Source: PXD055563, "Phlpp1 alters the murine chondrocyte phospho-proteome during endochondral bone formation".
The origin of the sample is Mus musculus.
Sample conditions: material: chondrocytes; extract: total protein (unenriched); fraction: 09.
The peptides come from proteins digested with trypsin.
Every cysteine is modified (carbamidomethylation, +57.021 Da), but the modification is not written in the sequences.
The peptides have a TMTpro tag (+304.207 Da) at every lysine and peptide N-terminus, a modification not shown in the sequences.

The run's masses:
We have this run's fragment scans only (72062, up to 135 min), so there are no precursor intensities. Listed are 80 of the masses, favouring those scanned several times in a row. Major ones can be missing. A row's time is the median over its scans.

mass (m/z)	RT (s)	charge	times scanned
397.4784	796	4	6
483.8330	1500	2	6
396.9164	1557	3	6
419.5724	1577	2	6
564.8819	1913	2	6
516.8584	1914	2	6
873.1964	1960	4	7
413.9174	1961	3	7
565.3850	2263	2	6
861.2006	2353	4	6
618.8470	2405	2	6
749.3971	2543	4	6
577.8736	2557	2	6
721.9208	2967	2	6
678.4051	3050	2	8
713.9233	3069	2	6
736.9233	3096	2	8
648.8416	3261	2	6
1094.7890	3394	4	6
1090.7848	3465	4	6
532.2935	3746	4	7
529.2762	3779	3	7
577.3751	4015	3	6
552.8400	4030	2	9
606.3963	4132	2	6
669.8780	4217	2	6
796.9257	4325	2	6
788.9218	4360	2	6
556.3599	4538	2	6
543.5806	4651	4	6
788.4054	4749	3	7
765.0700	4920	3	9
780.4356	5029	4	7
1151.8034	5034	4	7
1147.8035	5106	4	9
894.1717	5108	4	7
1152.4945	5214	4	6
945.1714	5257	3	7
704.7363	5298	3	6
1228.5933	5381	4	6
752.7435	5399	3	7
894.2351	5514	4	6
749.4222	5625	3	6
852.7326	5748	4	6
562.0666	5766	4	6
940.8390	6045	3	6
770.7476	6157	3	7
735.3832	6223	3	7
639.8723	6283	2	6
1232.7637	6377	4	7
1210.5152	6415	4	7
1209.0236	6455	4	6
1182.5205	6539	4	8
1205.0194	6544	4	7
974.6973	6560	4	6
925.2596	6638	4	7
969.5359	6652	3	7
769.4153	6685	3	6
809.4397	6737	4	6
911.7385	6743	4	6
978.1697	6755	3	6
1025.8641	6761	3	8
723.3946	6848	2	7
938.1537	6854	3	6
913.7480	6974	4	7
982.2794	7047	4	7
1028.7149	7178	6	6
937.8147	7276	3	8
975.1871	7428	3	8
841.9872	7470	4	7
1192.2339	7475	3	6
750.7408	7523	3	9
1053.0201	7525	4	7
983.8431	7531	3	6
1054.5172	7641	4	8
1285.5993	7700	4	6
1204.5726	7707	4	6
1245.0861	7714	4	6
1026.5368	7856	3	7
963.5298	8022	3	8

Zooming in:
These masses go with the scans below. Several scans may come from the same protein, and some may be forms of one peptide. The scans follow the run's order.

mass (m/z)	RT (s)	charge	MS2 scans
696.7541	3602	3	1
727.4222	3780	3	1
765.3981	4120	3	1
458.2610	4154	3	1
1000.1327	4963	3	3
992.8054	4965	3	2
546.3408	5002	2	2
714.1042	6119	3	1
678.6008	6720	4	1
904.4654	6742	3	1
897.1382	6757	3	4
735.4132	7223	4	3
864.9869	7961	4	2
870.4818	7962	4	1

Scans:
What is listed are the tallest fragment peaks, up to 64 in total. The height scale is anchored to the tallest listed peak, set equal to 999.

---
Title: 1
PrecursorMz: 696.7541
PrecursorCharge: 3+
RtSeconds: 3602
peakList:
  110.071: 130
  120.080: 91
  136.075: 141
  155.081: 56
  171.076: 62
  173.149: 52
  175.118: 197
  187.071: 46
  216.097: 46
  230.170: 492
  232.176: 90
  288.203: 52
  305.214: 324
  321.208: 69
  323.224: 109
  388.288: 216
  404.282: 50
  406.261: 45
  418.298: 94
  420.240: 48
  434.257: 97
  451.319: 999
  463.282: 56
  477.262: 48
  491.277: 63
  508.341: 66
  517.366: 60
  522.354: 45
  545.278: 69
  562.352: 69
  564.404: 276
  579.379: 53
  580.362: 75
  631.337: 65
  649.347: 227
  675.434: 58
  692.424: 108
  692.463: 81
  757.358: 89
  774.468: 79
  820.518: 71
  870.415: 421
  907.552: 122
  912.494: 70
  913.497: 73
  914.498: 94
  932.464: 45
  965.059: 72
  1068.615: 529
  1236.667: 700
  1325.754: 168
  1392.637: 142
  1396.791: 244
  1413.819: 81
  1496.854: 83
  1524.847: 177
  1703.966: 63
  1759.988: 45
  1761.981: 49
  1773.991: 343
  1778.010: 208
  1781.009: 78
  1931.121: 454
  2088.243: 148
Identified fragments:
ion	m/z
y1	451.319
y2	564.404
y3	692.463
y5	820.518
y6	907.552
b4	1068.615
b7	1325.754
b8	1396.791
b9	1524.847
y3-17	675.434
a9	1496.854
precursor	2088.243
int. SGA	216.097
whole tag	305.214
Sequence: KESDLSGAQIK [almost certain, 98%]
Protein: Lamin-B1 (Lmnb1, P14733)

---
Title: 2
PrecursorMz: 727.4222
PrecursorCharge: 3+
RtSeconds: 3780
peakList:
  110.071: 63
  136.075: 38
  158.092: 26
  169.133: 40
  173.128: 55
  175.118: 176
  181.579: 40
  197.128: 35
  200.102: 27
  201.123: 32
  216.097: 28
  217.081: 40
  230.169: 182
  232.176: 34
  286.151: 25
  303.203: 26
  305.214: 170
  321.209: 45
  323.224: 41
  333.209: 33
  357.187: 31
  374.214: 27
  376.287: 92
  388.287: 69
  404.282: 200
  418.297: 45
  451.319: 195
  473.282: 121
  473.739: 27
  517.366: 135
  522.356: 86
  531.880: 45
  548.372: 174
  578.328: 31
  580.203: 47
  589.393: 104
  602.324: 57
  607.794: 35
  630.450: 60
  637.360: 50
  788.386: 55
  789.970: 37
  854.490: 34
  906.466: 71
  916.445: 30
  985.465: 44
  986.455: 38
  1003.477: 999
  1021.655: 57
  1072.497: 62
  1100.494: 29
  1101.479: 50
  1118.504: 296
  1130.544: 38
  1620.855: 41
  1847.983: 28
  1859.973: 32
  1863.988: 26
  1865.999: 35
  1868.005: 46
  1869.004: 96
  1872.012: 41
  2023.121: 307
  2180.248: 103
Identified fragments:
ion	m/z
y1	175.118
y3	374.214
y4	473.282
y5	602.324
y7	788.386
y8	916.445
y9	1003.477
y10	1118.504
b1	404.282
b2	517.366
b3	630.450
b4^2	531.880
b5^2	589.393
b9^2	789.970
b10^2	854.490
y1-17	158.092
y2-17	286.151
y3-17	357.187
y9-18	985.465
y9-17	986.455
y10-18	1100.494
y10-17	1101.479
a1	376.287
precursor	2180.248
int. AQ	200.102
int. SQ	216.097
whole tag	305.214
Sequence: VILKN[+0.9840]SQGEEVAQR [almost certain, 99%]
Protein: Lamin-B1 (Lmnb1, P14733)

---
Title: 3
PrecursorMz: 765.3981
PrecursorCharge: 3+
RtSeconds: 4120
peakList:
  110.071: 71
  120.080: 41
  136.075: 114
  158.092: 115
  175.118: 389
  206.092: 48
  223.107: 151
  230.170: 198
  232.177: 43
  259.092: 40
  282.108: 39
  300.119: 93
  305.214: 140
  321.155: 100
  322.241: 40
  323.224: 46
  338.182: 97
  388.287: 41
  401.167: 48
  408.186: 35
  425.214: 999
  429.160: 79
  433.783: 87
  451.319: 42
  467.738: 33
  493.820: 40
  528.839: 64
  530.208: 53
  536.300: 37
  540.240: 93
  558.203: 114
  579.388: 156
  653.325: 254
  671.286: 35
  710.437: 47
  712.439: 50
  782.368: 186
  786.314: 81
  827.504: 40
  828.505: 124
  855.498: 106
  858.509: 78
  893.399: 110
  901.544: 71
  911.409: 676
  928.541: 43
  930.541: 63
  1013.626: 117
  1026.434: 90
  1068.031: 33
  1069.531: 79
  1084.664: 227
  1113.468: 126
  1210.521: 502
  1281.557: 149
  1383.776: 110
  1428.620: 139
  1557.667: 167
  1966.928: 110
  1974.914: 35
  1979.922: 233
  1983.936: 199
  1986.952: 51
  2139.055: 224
Identified fragments:
ion	m/z
y1	175.118
y2	338.182
y3	425.214
y4	540.240
y5	653.325
y6	782.368
y7	911.409
y8	1026.434
y9	1113.468
y10	1210.521
y11	1281.557
y12	1428.620
y13	1557.667
b2^2	433.783
b3	1013.626
b4	1084.664
b7	1383.776
y1-17	158.092
y2-17	321.155
y3-17	408.186
y7-18	893.399
int. EE	259.092
int. PSD-18	282.108
int. PSD	300.119
int. PSDE	429.160
int. PSDEE	558.203
int. PSDEEL	671.286
imm. F	120.080
imm. Y	136.075
whole tag	305.214
Sequence: KEFAPSDEELDSYR [almost certain, 99%]
Protein: Sperm-associated antigen 7 (Spag7, Q7TNE3)

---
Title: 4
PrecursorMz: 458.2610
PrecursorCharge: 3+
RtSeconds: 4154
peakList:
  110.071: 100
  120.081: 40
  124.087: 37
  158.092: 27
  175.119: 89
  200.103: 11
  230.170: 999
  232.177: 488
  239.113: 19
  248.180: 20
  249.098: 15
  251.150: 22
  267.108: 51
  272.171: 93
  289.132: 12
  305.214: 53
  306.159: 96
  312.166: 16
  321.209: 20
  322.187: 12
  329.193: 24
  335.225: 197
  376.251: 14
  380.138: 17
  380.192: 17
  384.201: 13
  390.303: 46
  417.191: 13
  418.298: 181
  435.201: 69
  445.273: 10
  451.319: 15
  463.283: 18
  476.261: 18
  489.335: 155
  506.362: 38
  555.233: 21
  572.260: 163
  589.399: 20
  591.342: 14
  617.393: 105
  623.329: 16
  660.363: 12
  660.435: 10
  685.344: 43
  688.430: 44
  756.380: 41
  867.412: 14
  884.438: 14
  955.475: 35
Identified fragments:
ion	m/z
y1	175.119
y2	306.159
y3	435.201
y4	572.260
y5	685.344
y6	756.380
y7	884.438
y8	955.475
b1	418.298
b2	489.335
b3	617.393
b4	688.430
y1-17	158.092
y2-17	289.132
y3-18	417.191
y4-17	555.233
y7-17	867.412
a1	390.303
a3	589.399
a4	660.435
int. ALH	322.187
int. LHE	380.192
imm. H	110.071
whole tag	305.214
Sequence: LAQALHEMR [almost certain, 99%]
Protein: Lamin-B1 (Lmnb1, P14733)

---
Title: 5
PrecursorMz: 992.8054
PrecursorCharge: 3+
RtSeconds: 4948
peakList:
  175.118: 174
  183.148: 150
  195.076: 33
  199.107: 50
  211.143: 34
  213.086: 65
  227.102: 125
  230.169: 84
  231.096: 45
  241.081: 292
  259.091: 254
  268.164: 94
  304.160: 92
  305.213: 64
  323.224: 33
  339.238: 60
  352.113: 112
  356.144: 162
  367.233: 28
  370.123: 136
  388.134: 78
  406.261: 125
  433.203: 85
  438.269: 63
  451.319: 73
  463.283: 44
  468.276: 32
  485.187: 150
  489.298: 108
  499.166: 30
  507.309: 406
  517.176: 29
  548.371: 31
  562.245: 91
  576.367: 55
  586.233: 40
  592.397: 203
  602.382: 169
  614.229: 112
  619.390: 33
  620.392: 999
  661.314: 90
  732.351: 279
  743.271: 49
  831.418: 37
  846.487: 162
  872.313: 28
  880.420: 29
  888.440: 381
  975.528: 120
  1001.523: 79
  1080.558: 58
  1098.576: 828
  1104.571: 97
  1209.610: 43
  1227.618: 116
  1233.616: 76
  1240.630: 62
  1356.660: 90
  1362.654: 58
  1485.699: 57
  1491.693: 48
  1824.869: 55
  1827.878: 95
Identified fragments:
ion	m/z
y1	175.118
y2	304.160
y3	433.203
y4	562.245
y5	661.314
y6	732.351
y7	831.418
y8	888.440
y9	1001.523
y10	1098.576
y11	1227.618
y12	1356.660
y13	1485.699
b1	406.261
b2	507.309
b3	620.392
b5	846.487
b6	975.528
b7	1104.571
b8	1233.616
b9	1362.654
b10	1491.693
y10-18	1080.558
y11-18	1209.610
b2-18	489.298
b3-18	602.382
a3	592.397
int. IP-28	183.148
int. PE-28	199.107
int. IP	211.143
int. PE	227.102
int. EE-28	231.096
int. EE-18	241.081
int. EE	259.091
int. PIG	268.164
int. PEE	356.144
int. PIGV	367.233
int. EEE-18	370.123
int. EEE	388.134
int. PIGVA	438.269
int. PEEE	485.187
int. EEEE	517.176
int. PEEEE	614.229
int. PEEEEE	743.271
whole tag	305.213
Sequence: TTIPEEEEEEEEEPIGVAVEEER [almost certain, 99%]
Protein: Lamin-B1 (Lmnb1, P14733)

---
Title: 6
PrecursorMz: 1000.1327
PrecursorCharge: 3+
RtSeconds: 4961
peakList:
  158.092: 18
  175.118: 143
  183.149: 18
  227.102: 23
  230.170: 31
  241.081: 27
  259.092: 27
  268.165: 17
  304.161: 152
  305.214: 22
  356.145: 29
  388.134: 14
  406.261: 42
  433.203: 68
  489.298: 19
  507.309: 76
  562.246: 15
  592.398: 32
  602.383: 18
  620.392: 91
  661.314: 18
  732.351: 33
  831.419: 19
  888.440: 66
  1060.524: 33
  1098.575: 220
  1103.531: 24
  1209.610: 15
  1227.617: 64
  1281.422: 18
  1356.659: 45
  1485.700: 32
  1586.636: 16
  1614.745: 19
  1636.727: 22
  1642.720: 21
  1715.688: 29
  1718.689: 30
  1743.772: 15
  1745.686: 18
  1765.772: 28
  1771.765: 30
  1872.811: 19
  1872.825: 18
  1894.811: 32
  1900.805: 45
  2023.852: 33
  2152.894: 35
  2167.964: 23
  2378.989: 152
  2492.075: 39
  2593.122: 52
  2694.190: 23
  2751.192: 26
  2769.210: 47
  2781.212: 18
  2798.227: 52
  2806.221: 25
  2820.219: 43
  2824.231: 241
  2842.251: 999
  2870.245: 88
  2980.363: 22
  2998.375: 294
Against scan 5, the neutral mass is about 21.98 Da heavier. Shared peaks include scan 5's y5, y6, y7, y8, y10, y11, y12 and y13.
Identified fragments:
ion	m/z
y1	175.118
y2	304.161
y3	433.203
y4	562.246
y5	661.314
y6	732.351
y7	831.419
y8	888.440
y10	1098.575
y11	1227.617
y12	1356.659
y13	1485.700
y14	1636.727
y15	1765.772
y16	1894.811
y17	2023.852
y18	2152.894
y20	2378.989
y21	2492.075
y22	2593.122
b1	406.261
b2	507.309
b3	620.392
b11	1642.720
b12	1771.765
b13	1900.805
b16	2167.964
y1-17	158.092
y11-18	1209.610
b2-18	489.298
b3-18	602.383
a3	592.398
a12	1743.772
a13	1872.811
precursor	2998.375
int. PE	227.102
int. EE-18	241.081
int. EE	259.092
int. PIG	268.165
int. PEE	356.145
int. EEE	388.134
whole tag	305.214
Sequence: TTIPEEEEEEEEEPIGVAVEEER plus a sodium ion in place of a proton (+21.982 Da), site not determined [highly likely, 90%]
Protein: Lamin-B1 (Lmnb1, P14733)

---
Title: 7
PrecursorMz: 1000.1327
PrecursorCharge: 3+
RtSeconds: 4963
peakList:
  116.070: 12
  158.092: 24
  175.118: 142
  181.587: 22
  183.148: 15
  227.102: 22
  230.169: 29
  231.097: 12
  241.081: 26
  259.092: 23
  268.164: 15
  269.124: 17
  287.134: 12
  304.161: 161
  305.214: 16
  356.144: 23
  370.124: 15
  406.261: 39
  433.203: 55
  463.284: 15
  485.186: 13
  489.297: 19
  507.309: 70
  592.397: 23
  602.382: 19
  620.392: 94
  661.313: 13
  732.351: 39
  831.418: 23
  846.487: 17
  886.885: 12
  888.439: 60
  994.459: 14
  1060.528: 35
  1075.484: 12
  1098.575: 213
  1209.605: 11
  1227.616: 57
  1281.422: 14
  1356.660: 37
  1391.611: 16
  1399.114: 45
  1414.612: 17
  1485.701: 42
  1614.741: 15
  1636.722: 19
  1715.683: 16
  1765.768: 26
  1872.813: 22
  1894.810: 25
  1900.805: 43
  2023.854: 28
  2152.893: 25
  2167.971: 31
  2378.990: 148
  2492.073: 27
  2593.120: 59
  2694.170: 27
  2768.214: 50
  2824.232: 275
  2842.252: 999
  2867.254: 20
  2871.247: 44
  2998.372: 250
Same precursor as scan 6 and at about the same time. A modification may sit on another residue here, which would move the fragments between the two sites. Recurring here: scan 6's y12, y13, y16, y17, y18, y20, y21 and y22.
Identified fragments:
ion	m/z
y1	175.118
y2	304.161
y3	433.203
y5	661.313
y6	732.351
y7	831.418
y8	888.439
y10	1098.575
y11	1227.616
y12	1356.660
y13	1485.701
y14	1614.741
y16	1894.810
y17	2023.854
y18	2152.893
y20	2378.990
y21	2492.073
y22	2593.120
b1	406.261
b2	507.309
b3	620.392
b5	846.487
b13	1900.805
b16	2167.971
y1-17	158.092
y2-17	287.134
y11-18	1209.605
b2-18	489.297
b3-18	602.382
a3	592.397
a13	1872.813
precursor-17^3	994.459
precursor	2998.372
int. PE	227.102
int. EE-28	231.097
int. EE-18	241.081
int. EE	259.092
int. PIG	268.164
int. PEE	356.144
int. PEEE	485.186
whole tag	305.214
Sequence: TTIPEEEEEEEEEPIGVAVEEER + a sodium ion in place of a proton (+21.982 Da) (site open) [highly likely, 90%]
Protein: Lamin-B1 (Lmnb1, P14733)

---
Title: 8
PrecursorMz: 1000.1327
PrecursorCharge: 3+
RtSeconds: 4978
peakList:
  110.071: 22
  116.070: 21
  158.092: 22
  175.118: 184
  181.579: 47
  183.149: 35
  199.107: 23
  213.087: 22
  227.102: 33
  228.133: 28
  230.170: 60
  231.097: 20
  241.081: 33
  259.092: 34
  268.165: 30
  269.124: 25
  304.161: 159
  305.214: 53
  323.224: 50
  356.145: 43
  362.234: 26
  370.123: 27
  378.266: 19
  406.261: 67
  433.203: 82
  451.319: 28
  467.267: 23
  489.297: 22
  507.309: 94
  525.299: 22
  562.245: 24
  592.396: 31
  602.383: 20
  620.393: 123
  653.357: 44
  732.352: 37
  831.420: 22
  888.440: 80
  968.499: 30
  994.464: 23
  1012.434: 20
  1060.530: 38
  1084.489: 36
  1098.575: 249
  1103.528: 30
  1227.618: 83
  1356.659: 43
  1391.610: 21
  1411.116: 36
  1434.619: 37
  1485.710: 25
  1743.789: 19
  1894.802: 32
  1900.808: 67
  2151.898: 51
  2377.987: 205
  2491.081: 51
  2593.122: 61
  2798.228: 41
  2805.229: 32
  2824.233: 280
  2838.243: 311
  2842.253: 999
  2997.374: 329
The same precursor as scan 6 and at about the same time. A modification may sit on another residue here, which would move the fragments between the two sites. The peaks in common include scan 6's y6, y7, y8, y10, y11, y12, y13 and y22.
Identified fragments:
ion	m/z
y1	175.118
y2	304.161
y3	433.203
y4	562.245
y6	732.352
y7	831.420
y8	888.440
y10	1098.575
y11	1227.618
y12	1356.659
y13	1485.710
y15	1743.789
y17^2	1012.434
y22	2593.122
b1	406.261
b2	507.309
b3	620.393
b13	1900.808
y1-17	158.092
b2-18	489.297
b3-18	602.383
a1	378.266
a3	592.396
precursor-17^3	994.464
int. GVA	228.133
int. PIG	268.165
int. PEE	356.145
whole tag	305.214
Sequence: TTIPEEEEEEEEEPIGVAVEEER with a sodium ion in place of a proton (+21.982 Da) (unlocalised) [highly likely, 90%]
Protein: Lamin-B1 (Lmnb1, P14733)

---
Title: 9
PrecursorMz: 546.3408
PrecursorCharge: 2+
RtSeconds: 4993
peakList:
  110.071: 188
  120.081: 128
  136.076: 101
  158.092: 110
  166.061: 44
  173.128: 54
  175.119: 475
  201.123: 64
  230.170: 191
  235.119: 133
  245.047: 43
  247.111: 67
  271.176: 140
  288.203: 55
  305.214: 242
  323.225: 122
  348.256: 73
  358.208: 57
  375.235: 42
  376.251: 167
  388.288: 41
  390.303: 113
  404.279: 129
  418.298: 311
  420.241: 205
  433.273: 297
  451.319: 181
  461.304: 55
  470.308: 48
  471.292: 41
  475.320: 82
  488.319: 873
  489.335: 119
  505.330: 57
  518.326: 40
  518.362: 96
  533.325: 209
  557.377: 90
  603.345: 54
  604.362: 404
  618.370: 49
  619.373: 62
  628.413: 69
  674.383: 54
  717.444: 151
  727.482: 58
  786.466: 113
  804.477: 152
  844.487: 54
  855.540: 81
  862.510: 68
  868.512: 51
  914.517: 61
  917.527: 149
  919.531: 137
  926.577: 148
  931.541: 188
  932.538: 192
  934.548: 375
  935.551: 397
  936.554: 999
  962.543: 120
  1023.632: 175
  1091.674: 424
Identified fragments:
ion	m/z
y1	175.119
y2	288.203
y3	375.235
y4	488.319
y5	603.345
y6	674.383
b1	418.298
b2	489.335
b3	604.362
b4	717.444
b5	804.477
y1-17	158.092
y2-17	271.176
y3-17	358.208
y4-18	470.308
y4-17	471.292
b5-18	786.466
a1	390.303
precursor	1091.674
whole tag	305.214
Sequence: LADLSLR [almost certain, 99%]
Protein: WASH complex subunit 3 (Washc3, Q9CR27)

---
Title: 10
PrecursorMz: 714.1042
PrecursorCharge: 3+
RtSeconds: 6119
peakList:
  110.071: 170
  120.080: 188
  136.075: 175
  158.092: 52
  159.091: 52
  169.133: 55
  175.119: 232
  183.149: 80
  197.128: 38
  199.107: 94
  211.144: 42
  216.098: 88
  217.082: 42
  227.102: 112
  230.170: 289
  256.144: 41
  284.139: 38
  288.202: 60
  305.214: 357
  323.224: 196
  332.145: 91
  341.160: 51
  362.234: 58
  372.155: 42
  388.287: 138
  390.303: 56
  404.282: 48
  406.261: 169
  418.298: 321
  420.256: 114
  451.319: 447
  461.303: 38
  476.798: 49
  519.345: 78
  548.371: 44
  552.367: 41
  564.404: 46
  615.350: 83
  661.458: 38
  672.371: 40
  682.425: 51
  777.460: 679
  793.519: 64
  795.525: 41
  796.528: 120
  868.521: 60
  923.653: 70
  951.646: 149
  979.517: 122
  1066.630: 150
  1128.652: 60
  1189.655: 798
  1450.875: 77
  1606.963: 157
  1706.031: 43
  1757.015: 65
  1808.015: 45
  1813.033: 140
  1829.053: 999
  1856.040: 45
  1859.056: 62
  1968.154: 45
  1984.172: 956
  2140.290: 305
Identified fragments:
ion	m/z
y1	175.119
y2	288.202
y7	777.460
y9	979.517
y11	1189.655
b1	406.261
b2	519.345
b3	951.646
b7^2	682.425
b8	1450.875
b10	1606.963
b11	1706.031
y1-17	158.092
a3	923.653
precursor	2140.290
imm. F	120.080
whole tag	305.214
Sequence: TLKPISDSVGVFLR [almost certain, 99%]
Protein: Calcium uniporter protein, mitochondrial (Mcu, Q3UMR5)

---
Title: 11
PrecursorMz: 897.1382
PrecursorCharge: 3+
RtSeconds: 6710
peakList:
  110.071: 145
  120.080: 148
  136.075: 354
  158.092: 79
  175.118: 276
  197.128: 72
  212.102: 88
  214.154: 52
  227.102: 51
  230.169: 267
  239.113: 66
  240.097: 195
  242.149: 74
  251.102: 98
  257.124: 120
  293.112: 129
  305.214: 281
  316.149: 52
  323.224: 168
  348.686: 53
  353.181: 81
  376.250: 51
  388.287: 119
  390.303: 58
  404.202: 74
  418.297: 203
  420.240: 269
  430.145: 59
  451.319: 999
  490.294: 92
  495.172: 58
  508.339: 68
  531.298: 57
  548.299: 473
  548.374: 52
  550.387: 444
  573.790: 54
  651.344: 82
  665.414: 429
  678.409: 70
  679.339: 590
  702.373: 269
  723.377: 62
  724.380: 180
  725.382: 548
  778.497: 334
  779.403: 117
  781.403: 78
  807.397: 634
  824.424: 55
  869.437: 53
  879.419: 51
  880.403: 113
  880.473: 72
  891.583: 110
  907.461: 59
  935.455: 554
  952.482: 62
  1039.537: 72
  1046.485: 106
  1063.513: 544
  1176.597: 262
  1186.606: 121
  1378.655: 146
Identified fragments:
ion	m/z
y1	451.319
y2	550.387
y3	665.414
y4	778.497
y5	891.583
b1	420.240
b2	548.299
b3	679.339
b4	807.397
b5	935.455
b6	1063.513
b7	1176.597
b9	1378.655
b6-17	1046.485
a3	651.344
a4	779.403
a5	907.461
int. QL-28	214.154
int. QL	242.149
int. QQ	257.124
int. YE	293.112
int. LSD	316.149
int. SDYE	495.172
imm. Y	136.075
whole tag	305.214
Sequence: DQMQQQLSDYEQLLDVK [almost certain, 99%]
Protein: Lamin-B1 (Lmnb1, P14733)

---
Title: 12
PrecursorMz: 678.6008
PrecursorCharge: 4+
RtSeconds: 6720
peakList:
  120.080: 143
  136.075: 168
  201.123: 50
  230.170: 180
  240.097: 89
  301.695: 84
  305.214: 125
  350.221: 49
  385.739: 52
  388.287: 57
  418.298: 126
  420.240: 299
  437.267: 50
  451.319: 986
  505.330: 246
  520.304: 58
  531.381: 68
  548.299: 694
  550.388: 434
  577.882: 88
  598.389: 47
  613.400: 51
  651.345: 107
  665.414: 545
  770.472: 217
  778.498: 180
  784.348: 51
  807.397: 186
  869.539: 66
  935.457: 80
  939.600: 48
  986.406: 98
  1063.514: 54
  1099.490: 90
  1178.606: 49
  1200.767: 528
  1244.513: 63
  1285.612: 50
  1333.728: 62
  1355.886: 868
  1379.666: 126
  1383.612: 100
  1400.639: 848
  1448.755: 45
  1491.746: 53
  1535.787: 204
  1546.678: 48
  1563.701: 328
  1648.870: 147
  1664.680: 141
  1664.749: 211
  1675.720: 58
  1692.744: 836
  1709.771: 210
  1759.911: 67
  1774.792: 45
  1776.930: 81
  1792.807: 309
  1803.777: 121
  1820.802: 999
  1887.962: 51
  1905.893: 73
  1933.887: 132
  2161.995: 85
Relative to scan 11, this peptide measures about 21.98 Da heavier. Shared peaks include scan 11's b2, b4, b5, b6, y1, y2, y3 and y4. Moved by the same mass: that scan's b9 to 1400.639.
Identified fragments:
ion	m/z
y1	451.319
y2	550.388
y3	665.414
y4	778.498
y9	1448.755
y10	1535.787
y11	1648.870
y12	1776.930
b1	420.240
b2	548.299
b4	807.397
b5	935.457
b6	1063.514
b9	1400.639
b10	1563.701
b11	1692.744
b12	1820.802
b13	1933.887
b15	2161.995
y12-17	1759.911
y13-17	1887.962
b9-17	1383.612
b10-17	1546.678
b11-17	1675.720
b12-17	1803.777
a2	520.304
a3	651.345
a11	1664.749
a12	1792.807
a13	1905.893
int. LS	201.123
imm. Y	136.075
whole tag	305.214
Sequence: DQMQQQLSDYEQLLDVK + a sodium ion in place of a proton (+21.982 Da) (site open) [highly likely, 90%]
Protein: Lamin-B1 (Lmnb1, P14733)

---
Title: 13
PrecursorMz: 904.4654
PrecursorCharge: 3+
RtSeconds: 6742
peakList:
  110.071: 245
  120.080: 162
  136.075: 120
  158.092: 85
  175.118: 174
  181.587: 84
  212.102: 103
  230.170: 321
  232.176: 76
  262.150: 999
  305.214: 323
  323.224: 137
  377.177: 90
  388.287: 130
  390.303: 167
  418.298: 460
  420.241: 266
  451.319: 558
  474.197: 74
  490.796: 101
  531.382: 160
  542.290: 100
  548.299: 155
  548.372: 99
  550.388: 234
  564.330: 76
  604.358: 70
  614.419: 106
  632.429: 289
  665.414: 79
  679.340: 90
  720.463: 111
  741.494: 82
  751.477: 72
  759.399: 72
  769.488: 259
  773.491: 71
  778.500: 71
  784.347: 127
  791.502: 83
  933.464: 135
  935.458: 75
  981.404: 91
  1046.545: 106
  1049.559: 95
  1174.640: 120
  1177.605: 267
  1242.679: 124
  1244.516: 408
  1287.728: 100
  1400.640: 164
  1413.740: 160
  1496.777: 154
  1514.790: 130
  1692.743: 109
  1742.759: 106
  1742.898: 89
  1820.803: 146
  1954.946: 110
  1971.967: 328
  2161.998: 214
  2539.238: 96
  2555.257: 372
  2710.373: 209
Same neutral mass as scan 12, in a different charge state and at about the same time. The peaks in common include scan 12's b9, b11, b12, b15, y1, y2, y3 and y4.
Identified fragments:
ion	m/z
y1	451.319
y2	550.388
y3	665.414
y4	778.500
b1	420.241
b2	548.299
b3	679.340
b5	935.458
b9	1400.640
b11	1692.743
b12	1820.803
b15	2161.998
y10-18^2	759.399
imm. Y	136.075
whole tag	305.214
Sequence: DQMQQQLSDYEQLLDVK plus a sodium ion in place of a proton (+21.982 Da), site not determined [highly likely, 90%]
Protein: Lamin-B1 (Lmnb1, P14733)

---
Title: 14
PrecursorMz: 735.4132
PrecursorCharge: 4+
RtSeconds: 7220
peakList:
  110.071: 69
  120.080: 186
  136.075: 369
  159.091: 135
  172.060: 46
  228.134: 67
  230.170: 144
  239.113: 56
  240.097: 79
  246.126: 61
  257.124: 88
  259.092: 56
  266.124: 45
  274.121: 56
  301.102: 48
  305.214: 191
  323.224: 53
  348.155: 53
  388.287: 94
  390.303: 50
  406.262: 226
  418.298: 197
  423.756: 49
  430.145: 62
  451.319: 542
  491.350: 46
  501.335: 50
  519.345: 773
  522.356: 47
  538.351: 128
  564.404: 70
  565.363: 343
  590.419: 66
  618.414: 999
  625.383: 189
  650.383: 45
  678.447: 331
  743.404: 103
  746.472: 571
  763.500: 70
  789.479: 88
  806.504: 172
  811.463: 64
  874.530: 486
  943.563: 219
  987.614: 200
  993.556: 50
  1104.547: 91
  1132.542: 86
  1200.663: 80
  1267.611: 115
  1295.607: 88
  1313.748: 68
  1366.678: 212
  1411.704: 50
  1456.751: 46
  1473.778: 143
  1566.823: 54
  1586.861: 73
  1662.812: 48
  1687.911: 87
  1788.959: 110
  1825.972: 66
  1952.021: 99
Identified fragments:
ion	m/z
y1	451.319
y2	565.363
y3	678.447
y4	806.504
y5	943.563
y7	1200.663
y8	1313.748
y9	1473.778
y10	1586.861
y11	1687.911
y12	1788.959
y13	1952.021
b1	406.262
b2	519.345
b3	618.414
b4	746.472
b5	874.530
b6	987.614
y4-17	789.479
y9-17	1456.751
b2-18	501.335
a2	491.350
a3	590.419
int. VQ	228.134
int. LC-28	246.126
int. QQ	257.124
int. QH	266.124
int. LC	274.121
imm. H	110.071
imm. Y	136.075
whole tag	305.214
Sequence: TLVQQLYTTLCIEQHQLNK [almost certain, 99%]
Protein: Calcium uniporter protein, mitochondrial (Mcu, Q3UMR5)

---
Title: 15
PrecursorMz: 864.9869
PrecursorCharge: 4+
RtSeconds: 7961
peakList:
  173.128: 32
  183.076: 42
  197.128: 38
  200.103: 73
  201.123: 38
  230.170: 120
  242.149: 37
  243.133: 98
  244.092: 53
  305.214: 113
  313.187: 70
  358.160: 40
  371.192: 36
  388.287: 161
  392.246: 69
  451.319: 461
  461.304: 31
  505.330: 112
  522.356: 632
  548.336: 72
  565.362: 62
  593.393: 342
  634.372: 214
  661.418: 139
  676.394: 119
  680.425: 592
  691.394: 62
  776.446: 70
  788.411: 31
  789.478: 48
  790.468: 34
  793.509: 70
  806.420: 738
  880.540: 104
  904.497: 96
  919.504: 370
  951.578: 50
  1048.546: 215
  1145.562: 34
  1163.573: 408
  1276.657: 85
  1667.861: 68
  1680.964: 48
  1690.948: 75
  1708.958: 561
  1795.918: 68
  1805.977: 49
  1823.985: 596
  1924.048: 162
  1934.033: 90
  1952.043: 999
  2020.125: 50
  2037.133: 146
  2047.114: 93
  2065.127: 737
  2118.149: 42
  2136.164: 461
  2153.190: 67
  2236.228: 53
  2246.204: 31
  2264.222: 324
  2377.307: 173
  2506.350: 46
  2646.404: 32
Identified fragments:
ion	m/z
y1	451.319
y2	522.356
y3	593.393
y4	680.425
y5	793.509
y6	880.540
y7	951.578
b1	392.246
b2	505.330
b3	634.372
b4	691.394
b5	806.420
b6	919.504
b7	1048.546
b8	1163.573
b9	1276.657
b10	1708.958
b11	1823.985
b12	1952.043
b13	2065.127
b14	2136.164
b15	2264.222
b16	2377.307
b17	2506.350
b5-18	788.411
b8-18	1145.562
b10-18	1690.948
b11-18	1805.977
b12-18	1934.033
b13-18	2047.114
b14-18	2118.149
b15-18	2246.204
b19-18	2646.404
a10	1680.964
a12	1924.048
a13	2037.133
a15	2236.228
int. SL-28	173.128
int. AQ	200.103
int. SL	201.123
int. QI	242.149
int. LE	243.133
int. DQ	244.092
int. QIA	313.187
int. DLE	358.160
int. QLE	371.192
int. KD	548.336
int. DLK	661.418
int. KDQ	676.394
int. DLKD	776.446
int. LKDQ	789.478
whole tag	305.214
Sequence: SLEGDLEDLKDQIAQLEASLSAAK [almost certain, 99%]
Protein: Lamin-B1 (Lmnb1, P14733)

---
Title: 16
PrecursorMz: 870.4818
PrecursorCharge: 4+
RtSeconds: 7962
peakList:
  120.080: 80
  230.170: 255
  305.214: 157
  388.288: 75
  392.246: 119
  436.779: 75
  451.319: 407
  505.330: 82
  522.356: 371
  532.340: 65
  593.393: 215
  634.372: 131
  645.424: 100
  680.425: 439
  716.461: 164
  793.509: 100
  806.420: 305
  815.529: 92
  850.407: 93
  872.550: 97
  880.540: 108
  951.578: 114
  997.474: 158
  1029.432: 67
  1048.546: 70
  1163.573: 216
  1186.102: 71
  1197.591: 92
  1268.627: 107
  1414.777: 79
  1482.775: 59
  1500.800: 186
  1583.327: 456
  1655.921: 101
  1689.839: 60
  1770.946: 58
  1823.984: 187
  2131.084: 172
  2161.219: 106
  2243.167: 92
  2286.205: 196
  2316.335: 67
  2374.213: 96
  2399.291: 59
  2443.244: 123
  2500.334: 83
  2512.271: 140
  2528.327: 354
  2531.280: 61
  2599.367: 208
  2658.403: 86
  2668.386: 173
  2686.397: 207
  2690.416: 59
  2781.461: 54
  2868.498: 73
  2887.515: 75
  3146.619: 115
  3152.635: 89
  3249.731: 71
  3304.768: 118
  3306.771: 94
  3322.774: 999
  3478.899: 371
Identified fragments: nothing assigned
Sequence: unknown

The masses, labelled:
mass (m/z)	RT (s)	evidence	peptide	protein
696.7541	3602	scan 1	KESDLSGAQIK	Lmnb1
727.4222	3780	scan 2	VILKN[+0.9840]SQGEEVAQR	Lmnb1
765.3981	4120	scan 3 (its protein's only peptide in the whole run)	KEFAPSDEELDSYR	Spag7 (rests on one peptide)
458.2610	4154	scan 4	LAQALHEMR	Lmnb1
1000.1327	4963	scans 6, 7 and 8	TTIPEEEEEEEEEPIGVAVEEER and a sodium ion in place of a proton (+21.982 Da), position not fixed by the fragments	Lmnb1
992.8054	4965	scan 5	TTIPEEEEEEEEEPIGVAVEEER	Lmnb1
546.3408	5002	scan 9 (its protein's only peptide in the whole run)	LADLSLR	Washc3 (rests on one peptide)
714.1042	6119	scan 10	TLKPISDSVGVFLR	Mcu
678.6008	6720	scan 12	DQMQQQLSDYEQLLDVK and a sodium ion in place of a proton (+21.982 Da), position not fixed by the fragments	Lmnb1
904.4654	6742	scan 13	DQMQQQLSDYEQLLDVK with a sodium ion in place of a proton (+21.982 Da); the site is not settled	Lmnb1
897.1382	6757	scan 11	DQMQQQLSDYEQLLDVK	Lmnb1
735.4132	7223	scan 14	TLVQQLYTTLCIEQHQLNK	Mcu
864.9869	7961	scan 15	SLEGDLEDLKDQIAQLEASLSAAK	Lmnb1
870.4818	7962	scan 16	unassigned	-

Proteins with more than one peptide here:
- Scans 1, 2, 4, 5, 6, 7, 8, 11, 12, 13 and 15: 6 peptides of Lamin-B1 (Lmnb1, P14733). These scans cover residues 125-135, 159-182, 243-251, 352-368, 530-543 and 549-571 of its 588 residues.
- Scans 10 and 14: 2 peptides of Calcium uniporter protein, mitochondrial (Mcu, Q3UMR5). These scans cover residues 99-112 and 180-198 of its 350 residues.